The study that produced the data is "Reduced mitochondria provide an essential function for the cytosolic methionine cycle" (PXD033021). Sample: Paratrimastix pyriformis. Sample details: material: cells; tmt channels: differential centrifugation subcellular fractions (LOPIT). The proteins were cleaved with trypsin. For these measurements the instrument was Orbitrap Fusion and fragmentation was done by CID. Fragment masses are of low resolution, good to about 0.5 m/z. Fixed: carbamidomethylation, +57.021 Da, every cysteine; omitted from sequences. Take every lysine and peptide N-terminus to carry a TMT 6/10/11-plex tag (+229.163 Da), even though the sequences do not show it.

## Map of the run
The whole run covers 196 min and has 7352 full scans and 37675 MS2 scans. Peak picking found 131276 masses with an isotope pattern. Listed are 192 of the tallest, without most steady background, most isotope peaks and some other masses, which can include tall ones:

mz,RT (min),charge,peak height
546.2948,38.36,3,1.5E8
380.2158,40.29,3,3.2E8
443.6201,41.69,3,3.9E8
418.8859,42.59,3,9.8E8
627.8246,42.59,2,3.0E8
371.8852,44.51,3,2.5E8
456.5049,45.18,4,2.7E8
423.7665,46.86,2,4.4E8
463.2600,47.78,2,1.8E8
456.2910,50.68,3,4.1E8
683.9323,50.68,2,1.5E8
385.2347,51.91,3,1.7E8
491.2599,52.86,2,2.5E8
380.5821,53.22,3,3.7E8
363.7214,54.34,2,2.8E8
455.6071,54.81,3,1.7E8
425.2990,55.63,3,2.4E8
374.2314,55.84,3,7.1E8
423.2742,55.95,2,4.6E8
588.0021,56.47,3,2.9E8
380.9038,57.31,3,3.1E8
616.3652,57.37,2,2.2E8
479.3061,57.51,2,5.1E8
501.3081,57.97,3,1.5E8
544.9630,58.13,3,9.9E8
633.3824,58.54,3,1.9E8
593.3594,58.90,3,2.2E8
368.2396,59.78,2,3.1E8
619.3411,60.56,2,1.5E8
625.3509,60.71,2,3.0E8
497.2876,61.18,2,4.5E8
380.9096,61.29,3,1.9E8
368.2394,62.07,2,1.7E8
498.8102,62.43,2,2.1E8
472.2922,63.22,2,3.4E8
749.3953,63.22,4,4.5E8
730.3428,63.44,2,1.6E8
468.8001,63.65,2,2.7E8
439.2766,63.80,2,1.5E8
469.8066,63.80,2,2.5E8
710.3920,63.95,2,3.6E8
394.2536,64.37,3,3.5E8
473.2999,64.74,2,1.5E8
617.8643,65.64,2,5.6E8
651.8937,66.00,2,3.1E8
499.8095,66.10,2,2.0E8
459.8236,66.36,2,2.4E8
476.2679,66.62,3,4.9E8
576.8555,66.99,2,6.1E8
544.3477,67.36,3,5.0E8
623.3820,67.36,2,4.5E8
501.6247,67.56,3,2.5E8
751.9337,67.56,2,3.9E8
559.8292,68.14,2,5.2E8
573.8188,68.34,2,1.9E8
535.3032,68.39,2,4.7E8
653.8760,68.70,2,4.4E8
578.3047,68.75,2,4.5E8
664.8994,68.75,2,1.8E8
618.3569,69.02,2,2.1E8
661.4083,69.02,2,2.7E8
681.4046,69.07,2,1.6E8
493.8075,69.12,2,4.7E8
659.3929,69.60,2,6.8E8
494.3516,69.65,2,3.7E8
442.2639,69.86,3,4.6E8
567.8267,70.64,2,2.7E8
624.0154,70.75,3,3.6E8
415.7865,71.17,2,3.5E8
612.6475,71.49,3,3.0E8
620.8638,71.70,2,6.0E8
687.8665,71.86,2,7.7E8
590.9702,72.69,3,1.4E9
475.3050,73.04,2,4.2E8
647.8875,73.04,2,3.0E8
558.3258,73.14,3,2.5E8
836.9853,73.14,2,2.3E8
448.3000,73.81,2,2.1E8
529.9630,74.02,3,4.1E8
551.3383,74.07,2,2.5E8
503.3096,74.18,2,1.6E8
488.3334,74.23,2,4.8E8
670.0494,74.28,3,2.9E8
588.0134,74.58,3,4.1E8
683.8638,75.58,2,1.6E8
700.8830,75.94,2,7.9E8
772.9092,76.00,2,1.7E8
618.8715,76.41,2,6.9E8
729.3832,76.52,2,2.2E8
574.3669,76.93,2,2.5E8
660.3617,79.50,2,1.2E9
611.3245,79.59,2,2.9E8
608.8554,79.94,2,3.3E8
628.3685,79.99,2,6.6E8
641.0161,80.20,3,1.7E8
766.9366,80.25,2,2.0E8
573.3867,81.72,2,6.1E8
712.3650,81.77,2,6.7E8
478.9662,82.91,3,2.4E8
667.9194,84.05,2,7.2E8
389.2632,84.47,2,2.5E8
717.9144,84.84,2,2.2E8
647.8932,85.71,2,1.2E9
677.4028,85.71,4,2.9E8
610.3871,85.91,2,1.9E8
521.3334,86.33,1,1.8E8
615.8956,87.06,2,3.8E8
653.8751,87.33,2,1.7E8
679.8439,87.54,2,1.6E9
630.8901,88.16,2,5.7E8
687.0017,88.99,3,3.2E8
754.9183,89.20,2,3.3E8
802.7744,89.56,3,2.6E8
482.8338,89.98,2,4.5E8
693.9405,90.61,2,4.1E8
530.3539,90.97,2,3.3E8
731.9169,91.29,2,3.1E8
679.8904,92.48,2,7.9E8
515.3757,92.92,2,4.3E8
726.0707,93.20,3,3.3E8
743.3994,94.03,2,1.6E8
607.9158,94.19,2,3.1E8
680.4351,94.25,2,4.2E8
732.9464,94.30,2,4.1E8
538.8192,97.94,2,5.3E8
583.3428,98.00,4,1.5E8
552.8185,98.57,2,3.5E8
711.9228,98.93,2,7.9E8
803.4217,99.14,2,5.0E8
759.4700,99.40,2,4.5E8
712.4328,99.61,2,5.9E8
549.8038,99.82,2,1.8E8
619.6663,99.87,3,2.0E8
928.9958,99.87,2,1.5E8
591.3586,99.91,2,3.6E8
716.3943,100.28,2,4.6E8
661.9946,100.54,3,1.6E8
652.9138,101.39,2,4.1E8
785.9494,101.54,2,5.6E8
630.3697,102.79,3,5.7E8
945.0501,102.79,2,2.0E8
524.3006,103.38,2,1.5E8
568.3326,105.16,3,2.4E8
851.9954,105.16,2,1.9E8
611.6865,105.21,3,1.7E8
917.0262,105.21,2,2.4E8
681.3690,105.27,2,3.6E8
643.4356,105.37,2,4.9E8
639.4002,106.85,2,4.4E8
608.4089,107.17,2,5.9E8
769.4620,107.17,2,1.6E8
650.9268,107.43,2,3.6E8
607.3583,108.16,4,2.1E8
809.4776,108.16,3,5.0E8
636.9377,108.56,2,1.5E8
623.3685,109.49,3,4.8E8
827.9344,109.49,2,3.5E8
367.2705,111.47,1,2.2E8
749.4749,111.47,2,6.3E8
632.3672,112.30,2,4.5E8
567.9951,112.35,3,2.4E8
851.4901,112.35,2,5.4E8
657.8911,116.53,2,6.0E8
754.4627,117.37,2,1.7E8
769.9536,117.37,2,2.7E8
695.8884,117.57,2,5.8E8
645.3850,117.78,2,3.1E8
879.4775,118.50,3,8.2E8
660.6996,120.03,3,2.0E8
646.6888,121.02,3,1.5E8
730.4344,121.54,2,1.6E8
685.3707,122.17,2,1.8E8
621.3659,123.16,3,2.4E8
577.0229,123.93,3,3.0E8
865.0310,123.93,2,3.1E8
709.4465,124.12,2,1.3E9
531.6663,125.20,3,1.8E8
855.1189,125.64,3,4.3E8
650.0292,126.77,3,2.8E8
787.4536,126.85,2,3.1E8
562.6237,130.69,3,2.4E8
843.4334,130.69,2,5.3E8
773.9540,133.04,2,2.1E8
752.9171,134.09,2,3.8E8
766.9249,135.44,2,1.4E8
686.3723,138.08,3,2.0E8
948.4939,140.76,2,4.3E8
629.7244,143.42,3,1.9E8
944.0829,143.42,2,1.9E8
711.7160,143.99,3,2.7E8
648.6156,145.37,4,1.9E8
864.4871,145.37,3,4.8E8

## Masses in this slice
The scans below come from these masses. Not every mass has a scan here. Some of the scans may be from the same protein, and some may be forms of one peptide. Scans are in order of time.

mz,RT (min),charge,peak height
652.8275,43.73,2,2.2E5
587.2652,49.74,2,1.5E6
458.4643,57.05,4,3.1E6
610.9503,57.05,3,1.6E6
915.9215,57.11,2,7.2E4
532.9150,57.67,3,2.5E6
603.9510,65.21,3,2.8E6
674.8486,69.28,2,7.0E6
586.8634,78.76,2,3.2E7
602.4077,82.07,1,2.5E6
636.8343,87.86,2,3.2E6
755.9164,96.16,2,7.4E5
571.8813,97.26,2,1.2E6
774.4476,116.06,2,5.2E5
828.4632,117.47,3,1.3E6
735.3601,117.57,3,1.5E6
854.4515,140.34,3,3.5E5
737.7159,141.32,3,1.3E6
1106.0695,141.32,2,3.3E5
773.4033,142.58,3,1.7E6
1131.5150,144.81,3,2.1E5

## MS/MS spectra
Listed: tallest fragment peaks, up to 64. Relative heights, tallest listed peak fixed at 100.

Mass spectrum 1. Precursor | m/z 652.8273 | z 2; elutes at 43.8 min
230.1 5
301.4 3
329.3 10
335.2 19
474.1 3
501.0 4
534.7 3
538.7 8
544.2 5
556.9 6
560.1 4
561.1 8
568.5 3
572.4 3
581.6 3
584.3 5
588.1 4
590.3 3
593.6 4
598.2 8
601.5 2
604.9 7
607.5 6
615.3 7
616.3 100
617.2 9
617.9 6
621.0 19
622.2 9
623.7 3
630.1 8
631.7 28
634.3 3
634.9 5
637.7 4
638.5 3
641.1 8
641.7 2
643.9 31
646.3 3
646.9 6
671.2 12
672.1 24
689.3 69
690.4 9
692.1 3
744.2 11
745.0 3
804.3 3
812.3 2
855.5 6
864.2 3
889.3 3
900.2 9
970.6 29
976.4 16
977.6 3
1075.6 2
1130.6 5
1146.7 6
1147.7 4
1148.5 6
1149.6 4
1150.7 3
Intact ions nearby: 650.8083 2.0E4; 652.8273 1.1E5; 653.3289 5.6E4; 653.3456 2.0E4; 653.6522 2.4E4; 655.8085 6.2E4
What each peak is: 335.2 = y(2) | 561.1 = y(4) | 689.3 = y(5) | 804.3 = y(6) | 976.4 = y(8) | 329.3 = b(1) | 616.3 = b(4) | 970.6 = b(7) | 1130.6 = b(8) | 544.2 = y(4)-NH3 | 671.2 = y(5)-H2O | 301.4 = a(1) | 643.9 = p-H2O^2 | 617.2 = b(4) 13C | 690.4 = y(5) 13C
Peptide call: VTADQPECR 99%
Source protein: beta-N-acetylhexosaminidase (PAPYR_883, A0ABQ8UT37)

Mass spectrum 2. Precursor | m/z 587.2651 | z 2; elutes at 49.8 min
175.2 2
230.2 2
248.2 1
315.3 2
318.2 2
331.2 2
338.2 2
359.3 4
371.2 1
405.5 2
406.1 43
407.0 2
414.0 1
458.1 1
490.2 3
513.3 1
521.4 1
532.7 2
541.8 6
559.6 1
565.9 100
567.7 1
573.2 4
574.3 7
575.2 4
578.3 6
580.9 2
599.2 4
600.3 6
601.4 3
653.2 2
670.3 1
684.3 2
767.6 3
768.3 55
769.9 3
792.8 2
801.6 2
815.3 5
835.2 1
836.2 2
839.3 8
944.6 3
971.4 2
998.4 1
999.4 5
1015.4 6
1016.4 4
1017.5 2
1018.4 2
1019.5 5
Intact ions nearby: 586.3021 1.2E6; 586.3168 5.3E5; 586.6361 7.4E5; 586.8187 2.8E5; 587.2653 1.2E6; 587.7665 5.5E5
What each peak is: 175.2 = y(1) | 406.1 = y(3) | 684.3 = y(5) | 815.3 = y(6) | 359.3 = b(1) | 490.2 = b(2) | 768.3 = b(4) | 839.3 = b(5) | 999.4 = b(6) | 331.2 = a(1) | 578.3 = p-H2O^2 | 407.0 = y(3) 13C
Peptide call: EMYDACR 99%
Source protein: Cathepsin B2 cysteine protease (PAPYR_7845, A0ABQ8UC18)

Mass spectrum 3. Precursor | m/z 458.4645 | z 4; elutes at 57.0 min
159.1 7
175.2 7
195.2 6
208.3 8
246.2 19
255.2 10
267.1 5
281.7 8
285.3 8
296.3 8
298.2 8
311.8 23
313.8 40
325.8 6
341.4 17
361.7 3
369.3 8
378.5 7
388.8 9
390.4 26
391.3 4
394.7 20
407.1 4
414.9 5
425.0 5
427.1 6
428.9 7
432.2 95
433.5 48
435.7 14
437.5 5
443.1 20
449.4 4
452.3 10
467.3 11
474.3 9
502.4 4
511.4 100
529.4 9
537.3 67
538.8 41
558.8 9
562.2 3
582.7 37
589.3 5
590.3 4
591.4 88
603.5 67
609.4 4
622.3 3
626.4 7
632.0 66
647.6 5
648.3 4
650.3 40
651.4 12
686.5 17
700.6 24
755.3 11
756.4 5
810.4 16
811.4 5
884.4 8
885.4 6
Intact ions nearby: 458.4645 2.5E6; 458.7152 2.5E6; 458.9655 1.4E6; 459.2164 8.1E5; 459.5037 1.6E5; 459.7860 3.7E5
What each peak is: 175.2 = y(1) | 246.2 = y(2) | 432.2 = y(3) | 285.3 = y(4)^2 | 626.4 = y(5) | 313.8 = y(5)^2 | 755.3 = y(6) | 884.4 = y(7) | 443.1 = y(7)^2 | 511.4 = y(8)^2 | 341.4 = y(8)^3 | 591.4 = y(9)^2 | 394.7 = y(9)^3 | 390.4 = b(1) | 537.3 = b(2) | 650.3 = b(3) | 810.4 = b(4) | 474.3 = b(5)^2 | 538.8 = b(6)^2 | 603.5 = b(7)^2 | 632.0 = b(8)^2 | 700.6 = b(9)^2 | 467.3 = b(9)^3 | 529.4 = b(10)^3 | 622.3 = a(3) | 159.1 = imm W | 391.3 = b(1) 13C | 651.4 = b(3) 13C | 756.4 = y(6) 13C | 811.4 = b(4) 13C
Peptide call: CFICHEEGHWAR 99%
Source protein: Serine/arginine-rich splicing factor RS2Z32 (PAPYR_9212, A0ABQ8U912)

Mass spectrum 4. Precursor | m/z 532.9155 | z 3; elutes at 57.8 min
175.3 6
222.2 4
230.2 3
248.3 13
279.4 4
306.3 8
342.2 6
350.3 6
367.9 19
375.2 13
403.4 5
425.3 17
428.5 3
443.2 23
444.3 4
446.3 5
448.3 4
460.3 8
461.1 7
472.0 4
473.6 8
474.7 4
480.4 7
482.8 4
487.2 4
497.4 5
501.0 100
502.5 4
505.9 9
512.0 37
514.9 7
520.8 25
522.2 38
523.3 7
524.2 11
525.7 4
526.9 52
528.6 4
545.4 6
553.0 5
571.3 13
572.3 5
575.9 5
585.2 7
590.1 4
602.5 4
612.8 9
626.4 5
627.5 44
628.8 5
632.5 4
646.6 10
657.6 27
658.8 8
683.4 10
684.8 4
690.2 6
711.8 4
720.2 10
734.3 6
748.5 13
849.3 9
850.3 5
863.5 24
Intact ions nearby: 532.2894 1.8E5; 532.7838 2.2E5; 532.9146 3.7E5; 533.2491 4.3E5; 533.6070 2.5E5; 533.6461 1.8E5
What each peak is: 306.3 = y(2) | 443.2 = y(3) | 571.3 = y(4) | 734.3 = y(5) | 367.9 = y(5)^2 | 849.3 = y(6) | 425.3 = y(6)^2 | 522.2 = b(2) | 748.5 = b(4) | 863.5 = b(5) | 646.6 = b(8)^2 | 711.8 = b(9)^2 | 526.9 = p-H2O^3 | 444.3 = y(3) 13C | 523.3 = b(2) 13C | 572.3 = y(4) 13C | 850.3 = y(6) 13C
Peptide call: YEPEDYQHMR 99%
Source protein: Synapsin IIb (PAPYR_168, A0ABQ8UXV6)

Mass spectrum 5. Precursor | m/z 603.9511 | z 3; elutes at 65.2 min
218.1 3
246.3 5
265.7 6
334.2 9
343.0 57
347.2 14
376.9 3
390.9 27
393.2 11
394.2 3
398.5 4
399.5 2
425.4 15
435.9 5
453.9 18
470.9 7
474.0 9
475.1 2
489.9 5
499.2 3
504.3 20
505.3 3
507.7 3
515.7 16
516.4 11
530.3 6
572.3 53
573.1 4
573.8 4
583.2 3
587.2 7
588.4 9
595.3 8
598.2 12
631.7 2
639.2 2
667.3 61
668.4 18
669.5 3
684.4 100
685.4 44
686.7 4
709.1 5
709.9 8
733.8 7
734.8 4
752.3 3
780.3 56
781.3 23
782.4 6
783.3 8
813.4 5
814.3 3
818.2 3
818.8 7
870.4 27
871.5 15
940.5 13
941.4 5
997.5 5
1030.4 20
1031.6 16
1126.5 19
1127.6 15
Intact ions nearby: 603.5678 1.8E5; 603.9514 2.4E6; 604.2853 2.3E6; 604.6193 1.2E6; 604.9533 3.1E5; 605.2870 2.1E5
What each peak is: 246.3 = y(2) | 393.2 = y(3) | 530.3 = y(4) | 684.4 = y(6) | 343.0 = y(6)^2 | 813.4 = y(7) | 870.4 = y(8) | 435.9 = y(8)^2 | 1030.4 = y(9) | 515.7 = y(9)^2 | 572.3 = y(10)^2 | 733.8 = y(12)^2 | 504.3 = b(3) | 667.3 = b(4) | 780.3 = b(5) | 390.9 = b(5)^2 | 940.5 = b(6) | 997.5 = b(7) | 499.2 = b(7)^2 | 1126.5 = b(8) | 783.3 = b(12)^2 | 598.2 = p-H2O^3 | 394.2 = y(3) 13C | 505.3 = b(3) 13C | 668.4 = b(4) 13C | 685.4 = y(6) 13C | 781.3 = b(5) 13C | 814.3 = y(7) 13C | 871.5 = y(8) 13C | 941.4 = b(6) 13C | 1127.6 = b(8) 13C
Peptide call: GGCYLCGEPGHFAR 99%
Source protein: Serine/arginine-rich splicing factor RS2Z32 (PAPYR_9212, A0ABQ8U912)

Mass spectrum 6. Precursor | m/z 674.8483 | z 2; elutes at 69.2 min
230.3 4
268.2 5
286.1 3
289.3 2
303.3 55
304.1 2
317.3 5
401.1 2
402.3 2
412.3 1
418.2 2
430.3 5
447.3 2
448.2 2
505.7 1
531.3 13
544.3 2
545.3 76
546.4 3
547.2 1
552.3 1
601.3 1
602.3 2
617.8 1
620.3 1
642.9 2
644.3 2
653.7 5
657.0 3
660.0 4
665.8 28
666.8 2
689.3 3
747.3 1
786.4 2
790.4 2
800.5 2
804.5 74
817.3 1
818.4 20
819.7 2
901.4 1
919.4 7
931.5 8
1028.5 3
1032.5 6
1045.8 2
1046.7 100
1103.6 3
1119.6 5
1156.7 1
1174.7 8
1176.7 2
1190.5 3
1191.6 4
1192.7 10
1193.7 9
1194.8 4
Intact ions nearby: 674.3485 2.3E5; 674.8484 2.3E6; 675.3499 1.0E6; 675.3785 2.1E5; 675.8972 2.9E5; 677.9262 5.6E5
What each peak is: 303.3 = y(3) | 531.3 = y(5) | 804.5 = y(8) | 919.4 = y(9) | 1032.5 = y(10) | 317.3 = b(1) | 430.3 = b(2) | 545.3 = b(3) | 602.3 = b(4) | 689.3 = b(5) | 818.4 = b(6) | 931.5 = b(7) | 1046.7 = b(8) | 1103.6 = b(9) | 1174.7 = b(10) | 286.1 = y(3)-NH3 | 401.1 = y(4)-NH3 | 800.5 = b(6)-H2O | 1028.5 = b(8)-H2O | 402.3 = a(2) | 790.4 = a(6) | 665.8 = p-H2O^2 | 546.4 = b(3) 13C
Peptide call: SLN[Deamidated]GSELDGAR 99%
Source protein: Serine/arginine-rich splicing factor RS2Z32 (PAPYR_9212, A0ABQ8U912)

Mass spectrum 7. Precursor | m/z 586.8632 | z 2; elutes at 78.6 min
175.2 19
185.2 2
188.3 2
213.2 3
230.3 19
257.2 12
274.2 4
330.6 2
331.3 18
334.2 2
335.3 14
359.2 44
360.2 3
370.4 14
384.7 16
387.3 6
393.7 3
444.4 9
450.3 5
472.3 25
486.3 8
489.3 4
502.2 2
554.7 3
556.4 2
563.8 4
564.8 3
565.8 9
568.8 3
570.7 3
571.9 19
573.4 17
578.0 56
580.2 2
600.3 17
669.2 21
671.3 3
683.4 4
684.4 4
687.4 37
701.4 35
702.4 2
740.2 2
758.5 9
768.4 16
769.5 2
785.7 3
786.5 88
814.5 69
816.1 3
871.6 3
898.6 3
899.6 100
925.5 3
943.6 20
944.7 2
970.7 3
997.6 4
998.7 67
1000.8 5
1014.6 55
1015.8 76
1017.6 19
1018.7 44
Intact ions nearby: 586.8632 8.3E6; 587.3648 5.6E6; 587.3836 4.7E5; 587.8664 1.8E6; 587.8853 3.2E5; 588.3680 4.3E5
What each peak is: 175.2 = y(1) | 274.2 = y(2) | 387.3 = y(3) | 486.3 = y(4) | 573.4 = y(5) | 701.4 = y(6) | 814.5 = y(7) | 359.2 = b(1) | 472.3 = b(2) | 600.3 = b(3) | 687.4 = b(4) | 786.5 = b(5) | 899.6 = b(6) | 998.7 = b(7) | 257.2 = y(2)-NH3 | 556.4 = y(5)-NH3 | 683.4 = y(6)-H2O | 684.4 = y(6)-NH3 | 768.4 = b(5)-H2O | 331.3 = a(1) | 444.4 = a(2) | 758.5 = a(5) | 871.6 = a(6) | 970.7 = a(7) | 578.0 = p-H2O^2 | 360.2 = b(1) 13C | 702.4 = y(6) 13C
Peptide call: EIQSVIVR 99%
Source protein: beta-N-acetylhexosaminidase (PAPYR_883, A0ABQ8UT37)

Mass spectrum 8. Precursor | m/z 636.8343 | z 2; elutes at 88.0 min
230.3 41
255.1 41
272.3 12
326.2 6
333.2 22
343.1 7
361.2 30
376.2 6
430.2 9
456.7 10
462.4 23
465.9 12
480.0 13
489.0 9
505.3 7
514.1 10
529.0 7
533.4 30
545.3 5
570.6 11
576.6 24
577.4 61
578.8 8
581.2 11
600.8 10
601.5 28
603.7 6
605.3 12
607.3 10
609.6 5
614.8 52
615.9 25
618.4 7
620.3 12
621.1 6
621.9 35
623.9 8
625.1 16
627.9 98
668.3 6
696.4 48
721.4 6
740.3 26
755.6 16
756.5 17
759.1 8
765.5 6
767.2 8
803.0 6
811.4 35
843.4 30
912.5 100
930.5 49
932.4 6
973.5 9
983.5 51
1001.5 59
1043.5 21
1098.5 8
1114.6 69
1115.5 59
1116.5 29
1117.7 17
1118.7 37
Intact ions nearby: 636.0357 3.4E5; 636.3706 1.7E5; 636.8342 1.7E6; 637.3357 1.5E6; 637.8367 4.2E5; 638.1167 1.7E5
What each peak is: 272.3 = y(2) | 343.1 = y(3) | 430.2 = y(4) | 577.4 = y(5) | 740.3 = y(6) | 811.4 = y(7) | 912.5 = y(8) | 456.7 = y(8)^2 | 361.2 = b(1) | 462.4 = b(2) | 533.4 = b(3) | 696.4 = b(4) | 843.4 = b(5) | 930.5 = b(6) | 1001.5 = b(7) | 1098.5 = b(8) | 255.1 = y(2)-NH3 | 326.2 = y(3)-NH3 | 983.5 = b(7)-H2O | 333.2 = a(1) | 505.3 = a(3) | 668.3 = a(4) | 973.5 = a(7) | 627.9 = p-H2O^2
Peptide call: MTAYFSAPR 99%
Source protein: Synapsin IIb (PAPYR_168, A0ABQ8UXV6)

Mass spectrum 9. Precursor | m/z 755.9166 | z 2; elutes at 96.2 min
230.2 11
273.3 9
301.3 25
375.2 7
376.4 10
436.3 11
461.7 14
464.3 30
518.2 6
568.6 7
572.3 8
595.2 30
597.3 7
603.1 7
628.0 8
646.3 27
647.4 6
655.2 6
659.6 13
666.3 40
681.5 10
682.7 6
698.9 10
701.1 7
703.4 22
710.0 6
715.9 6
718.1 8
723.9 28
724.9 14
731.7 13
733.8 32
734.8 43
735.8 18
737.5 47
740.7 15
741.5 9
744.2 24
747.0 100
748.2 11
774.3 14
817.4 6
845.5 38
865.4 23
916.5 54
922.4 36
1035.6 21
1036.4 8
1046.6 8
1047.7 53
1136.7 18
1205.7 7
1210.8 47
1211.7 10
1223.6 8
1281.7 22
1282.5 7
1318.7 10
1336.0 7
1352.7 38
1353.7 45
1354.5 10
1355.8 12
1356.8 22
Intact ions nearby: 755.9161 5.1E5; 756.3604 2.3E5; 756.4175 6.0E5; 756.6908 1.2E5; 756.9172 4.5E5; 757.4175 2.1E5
What each peak is: 375.2 = y(3) | 646.3 = y(6) | 774.3 = y(7) | 845.5 = y(8) | 916.5 = y(9) | 1047.7 = y(10) | 1210.8 = y(11) | 301.3 = b(1) | 464.3 = b(2) | 595.2 = b(3) | 666.3 = b(4) | 737.5 = b(5) | 865.4 = b(6) | 922.4 = b(7) | 1035.6 = b(8) | 1136.7 = b(9) | 1223.6 = b(10) | 572.3 = y(5)-NH3 | 1205.7 = b(10)-H2O | 1318.7 = b(11)-H2O | 273.3 = a(1) | 436.3 = a(2) | 747.0 = p-H2O^2 | 647.4 = y(6) 13C | 1036.4 = b(8) 13C | 1211.7 = y(11) 13C
Peptide call: AYMAAQGLTSLR 99%
Source protein: beta-N-acetylhexosaminidase (PAPYR_883, A0ABQ8UT37)

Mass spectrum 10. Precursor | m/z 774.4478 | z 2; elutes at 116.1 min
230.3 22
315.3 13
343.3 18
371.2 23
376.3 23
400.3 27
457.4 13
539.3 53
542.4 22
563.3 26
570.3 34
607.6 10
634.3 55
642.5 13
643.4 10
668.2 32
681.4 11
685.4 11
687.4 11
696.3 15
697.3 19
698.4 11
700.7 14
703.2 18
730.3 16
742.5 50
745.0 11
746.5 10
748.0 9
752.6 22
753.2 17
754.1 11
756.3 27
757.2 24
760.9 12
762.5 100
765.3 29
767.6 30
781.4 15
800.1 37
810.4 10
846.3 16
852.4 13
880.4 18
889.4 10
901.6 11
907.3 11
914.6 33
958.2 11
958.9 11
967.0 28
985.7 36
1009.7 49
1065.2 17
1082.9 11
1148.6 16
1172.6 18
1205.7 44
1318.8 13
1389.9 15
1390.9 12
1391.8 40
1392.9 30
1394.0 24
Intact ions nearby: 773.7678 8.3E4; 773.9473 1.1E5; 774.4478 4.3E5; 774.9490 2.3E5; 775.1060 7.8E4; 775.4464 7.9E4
What each peak is: 376.3 = y(1) | 539.3 = y(2) | 668.2 = y(3) | 767.6 = y(4) | 914.6 = y(5) | 985.7 = y(6) | 1148.6 = y(7) | 1205.7 = y(8) | 343.3 = b(1) | 400.3 = b(2) | 563.3 = b(3) | 634.3 = b(4) | 781.4 = b(5) | 880.4 = b(6) | 1009.7 = b(7) | 1172.6 = b(8) | 315.3 = a(1) | 765.3 = p-H2O^2
Peptide call: LGYAFVEYK 99%
Source protein: Serine/arginine-rich splicing factor RS2Z32 (PAPYR_9212, A0ABQ8U912)

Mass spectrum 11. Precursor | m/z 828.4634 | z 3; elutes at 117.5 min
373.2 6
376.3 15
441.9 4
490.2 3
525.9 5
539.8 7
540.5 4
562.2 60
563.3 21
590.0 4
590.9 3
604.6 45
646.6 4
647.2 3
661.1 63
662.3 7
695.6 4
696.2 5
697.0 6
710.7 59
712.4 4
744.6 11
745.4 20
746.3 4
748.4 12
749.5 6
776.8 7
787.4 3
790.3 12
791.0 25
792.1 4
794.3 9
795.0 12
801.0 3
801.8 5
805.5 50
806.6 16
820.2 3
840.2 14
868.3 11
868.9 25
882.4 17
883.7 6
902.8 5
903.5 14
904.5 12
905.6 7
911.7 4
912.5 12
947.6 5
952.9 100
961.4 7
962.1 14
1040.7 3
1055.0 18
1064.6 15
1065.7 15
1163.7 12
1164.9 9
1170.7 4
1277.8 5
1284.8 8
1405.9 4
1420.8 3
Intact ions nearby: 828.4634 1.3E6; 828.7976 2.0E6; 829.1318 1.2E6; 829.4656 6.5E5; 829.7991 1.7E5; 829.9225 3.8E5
What each peak is: 376.3 = y(1) | 562.2 = y(2) | 748.4 = y(4) | 805.5 = y(5) | 1064.6 = y(7) | 1163.7 = y(8) | 1405.9 = y(10) | 745.4 = b(5) | 882.4 = b(6) | 441.9 = b(6)^2 | 490.2 = b(7)^2 | 539.8 = b(8)^2 | 604.6 = b(9)^2 | 661.1 = b(10)^2 | 710.7 = b(11)^2 | 790.3 = b(12)^2 | 840.2 = b(13)^2 | 868.9 = b(14)^2 | 1055.0 = b(17)^2 | 787.4 = y(5)-H2O | 563.3 = y(2) 13C | 746.3 = b(5) 13C | 749.5 = y(4) 13C | 806.6 = y(5) 13C | 1164.9 = y(8) 13C
Peptide call: ATLTEHPVEIVCVGSVWK 99%
Source protein: N-acetyl-D-glucosamine kinase (PAPYR_3371, A0ABQ8UPH5)

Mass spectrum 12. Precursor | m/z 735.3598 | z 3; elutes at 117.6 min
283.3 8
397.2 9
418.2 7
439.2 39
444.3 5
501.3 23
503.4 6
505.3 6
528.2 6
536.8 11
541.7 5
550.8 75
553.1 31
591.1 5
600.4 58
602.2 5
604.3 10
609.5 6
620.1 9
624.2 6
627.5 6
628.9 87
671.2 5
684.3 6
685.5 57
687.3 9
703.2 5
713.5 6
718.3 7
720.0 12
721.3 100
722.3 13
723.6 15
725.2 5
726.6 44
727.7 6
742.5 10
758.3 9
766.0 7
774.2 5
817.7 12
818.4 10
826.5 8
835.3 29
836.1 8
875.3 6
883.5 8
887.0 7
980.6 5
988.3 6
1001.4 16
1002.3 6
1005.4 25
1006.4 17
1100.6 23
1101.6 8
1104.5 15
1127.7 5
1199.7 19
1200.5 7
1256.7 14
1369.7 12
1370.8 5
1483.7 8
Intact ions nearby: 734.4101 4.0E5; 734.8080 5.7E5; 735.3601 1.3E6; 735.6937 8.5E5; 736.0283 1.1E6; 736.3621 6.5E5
What each peak is: 439.2 = y(4) | 624.2 = y(6) | 721.3 = y(7) | 835.3 = y(8) | 418.2 = y(8)^2 | 1005.4 = y(10) | 503.4 = y(10)^2 | 1104.5 = y(11) | 602.2 = y(12)^2 | 723.6 = y(14)^2 | 687.3 = b(3) | 758.3 = b(4) | 1001.4 = b(6) | 501.3 = b(6)^2 | 1100.6 = b(7) | 550.8 = b(7)^2 | 1199.7 = b(8) | 600.4 = b(8)^2 | 1256.7 = b(9) | 628.9 = b(9)^2 | 1369.7 = b(10) | 685.5 = b(10)^2 | 1483.7 = b(11) | 742.5 = b(11)^2 | 826.5 = b(13)^2 | 883.5 = b(14)^2 | 703.2 = y(7)-H2O | 980.6 = b(16)-H2O^2 | 553.1 = y(11)^2 or y(5) | 722.3 = y(7) 13C | 836.1 = y(8) 13C | 1002.3 = b(6) 13C | 1006.4 = y(10) 13C | 1101.6 = b(7) 13C | 1200.5 = b(8) 13C | 1370.8 = b(10) 13C
Peptide call: MYYAENVVGLNPANPDAH 99%
Source protein: beta-N-acetylhexosaminidase (PAPYR_883, A0ABQ8UT37)

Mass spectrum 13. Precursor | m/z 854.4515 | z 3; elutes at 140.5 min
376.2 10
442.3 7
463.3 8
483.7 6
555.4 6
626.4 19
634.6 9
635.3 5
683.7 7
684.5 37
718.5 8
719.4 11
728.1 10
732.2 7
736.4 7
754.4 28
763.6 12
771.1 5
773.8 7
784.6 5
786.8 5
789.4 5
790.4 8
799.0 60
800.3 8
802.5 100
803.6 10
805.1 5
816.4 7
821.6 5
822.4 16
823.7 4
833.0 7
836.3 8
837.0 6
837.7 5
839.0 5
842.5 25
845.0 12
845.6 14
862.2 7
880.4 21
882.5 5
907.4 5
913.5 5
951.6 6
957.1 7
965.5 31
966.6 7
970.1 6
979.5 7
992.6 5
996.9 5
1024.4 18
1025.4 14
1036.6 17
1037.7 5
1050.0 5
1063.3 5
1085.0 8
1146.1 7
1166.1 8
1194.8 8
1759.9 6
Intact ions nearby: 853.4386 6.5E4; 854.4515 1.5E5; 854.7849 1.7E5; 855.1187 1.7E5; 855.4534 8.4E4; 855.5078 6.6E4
What each peak is: 376.2 = y(1) | 463.3 = y(2) | 802.5 = y(5) | 965.5 = y(6) | 1036.6 = y(7) | 1194.8 = y(9) | 790.4 = b(5) | 1024.4 = b(7) | 634.6 = b(9)^2 | 684.5 = b(10)^2 | 728.1 = b(11)^2 | 763.6 = b(12)^2 | 799.0 = b(13)^2 | 1759.9 = b(14) | 880.4 = b(14)^2 | 1050.0 = b(17)^2 | 784.6 = y(5)-H2O | 754.4 = b(12)-H2O^2 | 803.6 = y(5) 13C | 966.6 = y(6) 13C | 1025.4 = b(7) 13C | 1037.7 = y(7) 13C
Peptide call: M[Oxidation]VDAQSFPFVSAAYPELSK 99%
Source protein: beta-N-acetylhexosaminidase (PAPYR_883, A0ABQ8UT37)

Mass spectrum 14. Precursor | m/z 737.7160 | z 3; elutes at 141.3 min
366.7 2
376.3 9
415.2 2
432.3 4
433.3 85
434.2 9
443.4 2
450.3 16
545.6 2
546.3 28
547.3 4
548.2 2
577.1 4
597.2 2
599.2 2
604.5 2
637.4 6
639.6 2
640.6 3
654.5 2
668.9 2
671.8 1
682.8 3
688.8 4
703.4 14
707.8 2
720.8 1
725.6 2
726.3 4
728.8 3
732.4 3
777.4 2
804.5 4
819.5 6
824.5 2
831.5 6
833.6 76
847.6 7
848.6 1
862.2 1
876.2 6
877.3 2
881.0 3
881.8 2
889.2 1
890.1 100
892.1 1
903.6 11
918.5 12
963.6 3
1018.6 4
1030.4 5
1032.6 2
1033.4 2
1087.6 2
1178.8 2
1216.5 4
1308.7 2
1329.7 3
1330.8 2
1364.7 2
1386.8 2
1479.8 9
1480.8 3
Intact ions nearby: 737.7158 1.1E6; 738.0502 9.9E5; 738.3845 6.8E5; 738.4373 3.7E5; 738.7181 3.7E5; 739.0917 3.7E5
What each peak is: 376.3 = y(1) | 433.3 = y(2) | 546.3 = y(3) | 366.7 = y(4)^2 | 847.6 = y(5) | 1308.7 = y(8) | 450.3 = b(2) | 703.4 = b(5) | 903.6 = b(7) | 1018.6 = b(8) | 1364.7 = b(10) | 682.8 = b(10)^2 | 1479.8 = b(11) | 833.6 = b(12)^2 | 890.1 = b(13)^2 | 918.5 = b(14)^2 | 432.3 = b(2)-H2O | 434.2 = y(2) 13C | 848.6 = y(5) 13C | 1480.8 = b(11) 13C
Peptide call: GYPGVTVDCWDWIGK 99%
Source protein: beta-N-acetylhexosaminidase (PAPYR_883, A0ABQ8UT37)

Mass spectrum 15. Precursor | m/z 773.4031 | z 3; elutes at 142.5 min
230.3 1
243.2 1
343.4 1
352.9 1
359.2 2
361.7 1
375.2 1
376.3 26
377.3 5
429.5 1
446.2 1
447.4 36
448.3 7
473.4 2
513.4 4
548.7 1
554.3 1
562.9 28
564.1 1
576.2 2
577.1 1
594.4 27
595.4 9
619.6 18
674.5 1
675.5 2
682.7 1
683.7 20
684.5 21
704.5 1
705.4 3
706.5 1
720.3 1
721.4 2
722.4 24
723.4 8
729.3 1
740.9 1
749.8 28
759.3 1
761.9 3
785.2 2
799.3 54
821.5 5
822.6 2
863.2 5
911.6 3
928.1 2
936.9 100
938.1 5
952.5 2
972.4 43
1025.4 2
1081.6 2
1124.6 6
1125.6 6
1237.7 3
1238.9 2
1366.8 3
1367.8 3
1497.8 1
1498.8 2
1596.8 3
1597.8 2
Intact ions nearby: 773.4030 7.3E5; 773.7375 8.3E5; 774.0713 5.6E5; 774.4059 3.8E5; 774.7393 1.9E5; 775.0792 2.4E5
What each peak is: 376.3 = y(1) | 447.4 = y(2) | 594.4 = y(3) | 722.4 = y(4) | 821.5 = y(5) | 952.5 = y(6) | 1081.6 = y(7) | 911.6 = b(5) | 513.4 = b(6)^2 | 1124.6 = b(7) | 562.9 = b(7)^2 | 1237.7 = b(8) | 619.6 = b(8)^2 | 1366.8 = b(9) | 683.7 = b(9)^2 | 749.8 = b(10)^2 | 1596.8 = b(11) | 799.3 = b(11)^2 | 863.2 = b(12)^2 | 936.9 = b(13)^2 | 972.4 = b(14)^2 | 705.4 = y(4)-NH3 | 377.3 = y(1) 13C | 448.3 = y(2) 13C | 595.4 = y(3) 13C | 706.5 = y(4)-NH3 13C | 723.4 = y(4) 13C | 822.6 = y(5) 13C | 1238.9 = b(8) 13C | 1597.8 = b(11) 13C
Peptide call: ETCYQNVLEMVQFAK 99%
Source protein: N-acetyl-D-glucosamine kinase (PAPYR_3371, A0ABQ8UPH5)

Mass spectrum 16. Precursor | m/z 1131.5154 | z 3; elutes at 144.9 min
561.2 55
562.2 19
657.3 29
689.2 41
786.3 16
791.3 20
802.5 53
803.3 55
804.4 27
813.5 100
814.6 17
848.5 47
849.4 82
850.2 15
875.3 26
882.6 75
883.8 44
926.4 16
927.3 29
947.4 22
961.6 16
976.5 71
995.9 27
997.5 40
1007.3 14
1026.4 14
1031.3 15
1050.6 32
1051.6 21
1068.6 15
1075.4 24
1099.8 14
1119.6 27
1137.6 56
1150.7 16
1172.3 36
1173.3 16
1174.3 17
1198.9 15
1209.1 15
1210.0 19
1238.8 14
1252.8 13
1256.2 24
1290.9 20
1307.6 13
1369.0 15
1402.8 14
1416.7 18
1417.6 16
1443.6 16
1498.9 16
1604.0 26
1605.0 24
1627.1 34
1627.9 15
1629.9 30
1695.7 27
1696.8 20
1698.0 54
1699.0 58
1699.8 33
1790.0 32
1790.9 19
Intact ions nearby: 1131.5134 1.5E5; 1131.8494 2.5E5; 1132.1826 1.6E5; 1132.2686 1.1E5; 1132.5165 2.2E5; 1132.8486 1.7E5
Against scan 1, the neutral mass is about 2087.88 Da heavier. Shared peaks include that scan's y(4), y(5) and y(8).
What each peak is: 561.2 = y(4) | 689.2 = y(5) | 875.3 = y(7) | 976.5 = y(8) | 1075.4 = y(9) | 1307.6 = y(11) | 1695.7 = y(14) | 848.5 = y(14)^2 | 961.6 = b(7) | 1252.8 = b(9) | 1498.9 = b(11) | 1627.1 = b(12) | 1698.0 = b(13) | 849.4 = b(13)^2 | 1209.1 = b(19)^2 | 1416.7 = b(23)^2 | 786.3 = y(6)-H2O | 1150.7 = b(18)-H2O^2 | 562.2 = y(4) 13C | 1627.9 = b(12) 13C | 1696.8 = y(14) 13C | 1699.0 = b(13) 13C
Peptide call: VVLSEGFYQDMQAPMCTMVTADQPECR 99%
Source protein: beta-N-acetylhexosaminidase (PAPYR_883, A0ABQ8UT37)

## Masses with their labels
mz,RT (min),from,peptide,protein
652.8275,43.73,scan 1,VTADQPECR,beta-N-acetylhexosaminidase (A0ABQ8UT37)
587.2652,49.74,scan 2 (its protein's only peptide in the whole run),EMYDACR,Cathepsin B2 cysteine protease (A0ABQ8UC18) (rests on one peptide)
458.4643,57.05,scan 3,CFICHEEGHWAR,Serine/arginine-rich splicing factor RS2Z32 (A0ABQ8U912)
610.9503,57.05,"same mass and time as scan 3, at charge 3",CFICHEEGHWAR,Serine/arginine-rich splicing factor RS2Z32 (A0ABQ8U912)
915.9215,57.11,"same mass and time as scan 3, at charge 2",CFICHEEGHWAR,Serine/arginine-rich splicing factor RS2Z32 (A0ABQ8U912)
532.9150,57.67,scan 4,YEPEDYQHMR,Synapsin IIb (A0ABQ8UXV6)
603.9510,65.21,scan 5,GGCYLCGEPGHFAR,Serine/arginine-rich splicing factor RS2Z32 (A0ABQ8U912)
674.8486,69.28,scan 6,SLN[Deamidated]GSELDGAR,Serine/arginine-rich splicing factor RS2Z32 (A0ABQ8U912)
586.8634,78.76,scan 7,EIQSVIVR,beta-N-acetylhexosaminidase (A0ABQ8UT37)
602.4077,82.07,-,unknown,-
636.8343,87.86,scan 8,MTAYFSAPR,Synapsin IIb (A0ABQ8UXV6)
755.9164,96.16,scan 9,AYMAAQGLTSLR,beta-N-acetylhexosaminidase (A0ABQ8UT37)
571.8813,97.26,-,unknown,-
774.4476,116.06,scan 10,LGYAFVEYK,Serine/arginine-rich splicing factor RS2Z32 (A0ABQ8U912)
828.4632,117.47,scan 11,ATLTEHPVEIVCVGSVWK,N-acetyl-D-glucosamine kinase (A0ABQ8UPH5)
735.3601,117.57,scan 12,MYYAENVVGLNPANPDAH,beta-N-acetylhexosaminidase (A0ABQ8UT37)
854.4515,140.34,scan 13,M[Oxidation]VDAQSFPFVSAAYPELSK,beta-N-acetylhexosaminidase (A0ABQ8UT37)
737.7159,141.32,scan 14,GYPGVTVDCWDWIGK,beta-N-acetylhexosaminidase (A0ABQ8UT37)
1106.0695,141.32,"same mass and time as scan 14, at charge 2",GYPGVTVDCWDWIGK,beta-N-acetylhexosaminidase (A0ABQ8UT37)
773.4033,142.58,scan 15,ETCYQNVLEMVQFAK,N-acetyl-D-glucosamine kinase (A0ABQ8UPH5)
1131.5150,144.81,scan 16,VVLSEGFYQDMQAPMCTMVTADQPECR,beta-N-acetylhexosaminidase (A0ABQ8UT37)

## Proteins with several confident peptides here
- Scans 1, 7, 9, 12, 13, 14 and 16: 7 peptides of beta-N-acetylhexosaminidase (PAPYR_883, A0ABQ8UT37). These scans cover residues 515-533, 578-592, 639-656, 698-717 and 787-813 of its 1038 residues.
- Scans 3, 5, 6 and 10: 4 peptides of Serine/arginine-rich splicing factor RS2Z32 (PAPYR_9212, A0ABQ8U912). These scans cover residues 36-44, 55-65, 84-95 and 111-124 of its 229 residues.
- Scans 4 and 8: 2 peptides of Synapsin IIb (PAPYR_168, A0ABQ8UXV6). These scans cover residues 289-298 and 305-313 of its 364 residues.
- Scans 11 and 15: 2 peptides of N-acetyl-D-glucosamine kinase (PAPYR_3371, A0ABQ8UPH5). These scans cover residues 48-62 and 276-293 of its 370 residues.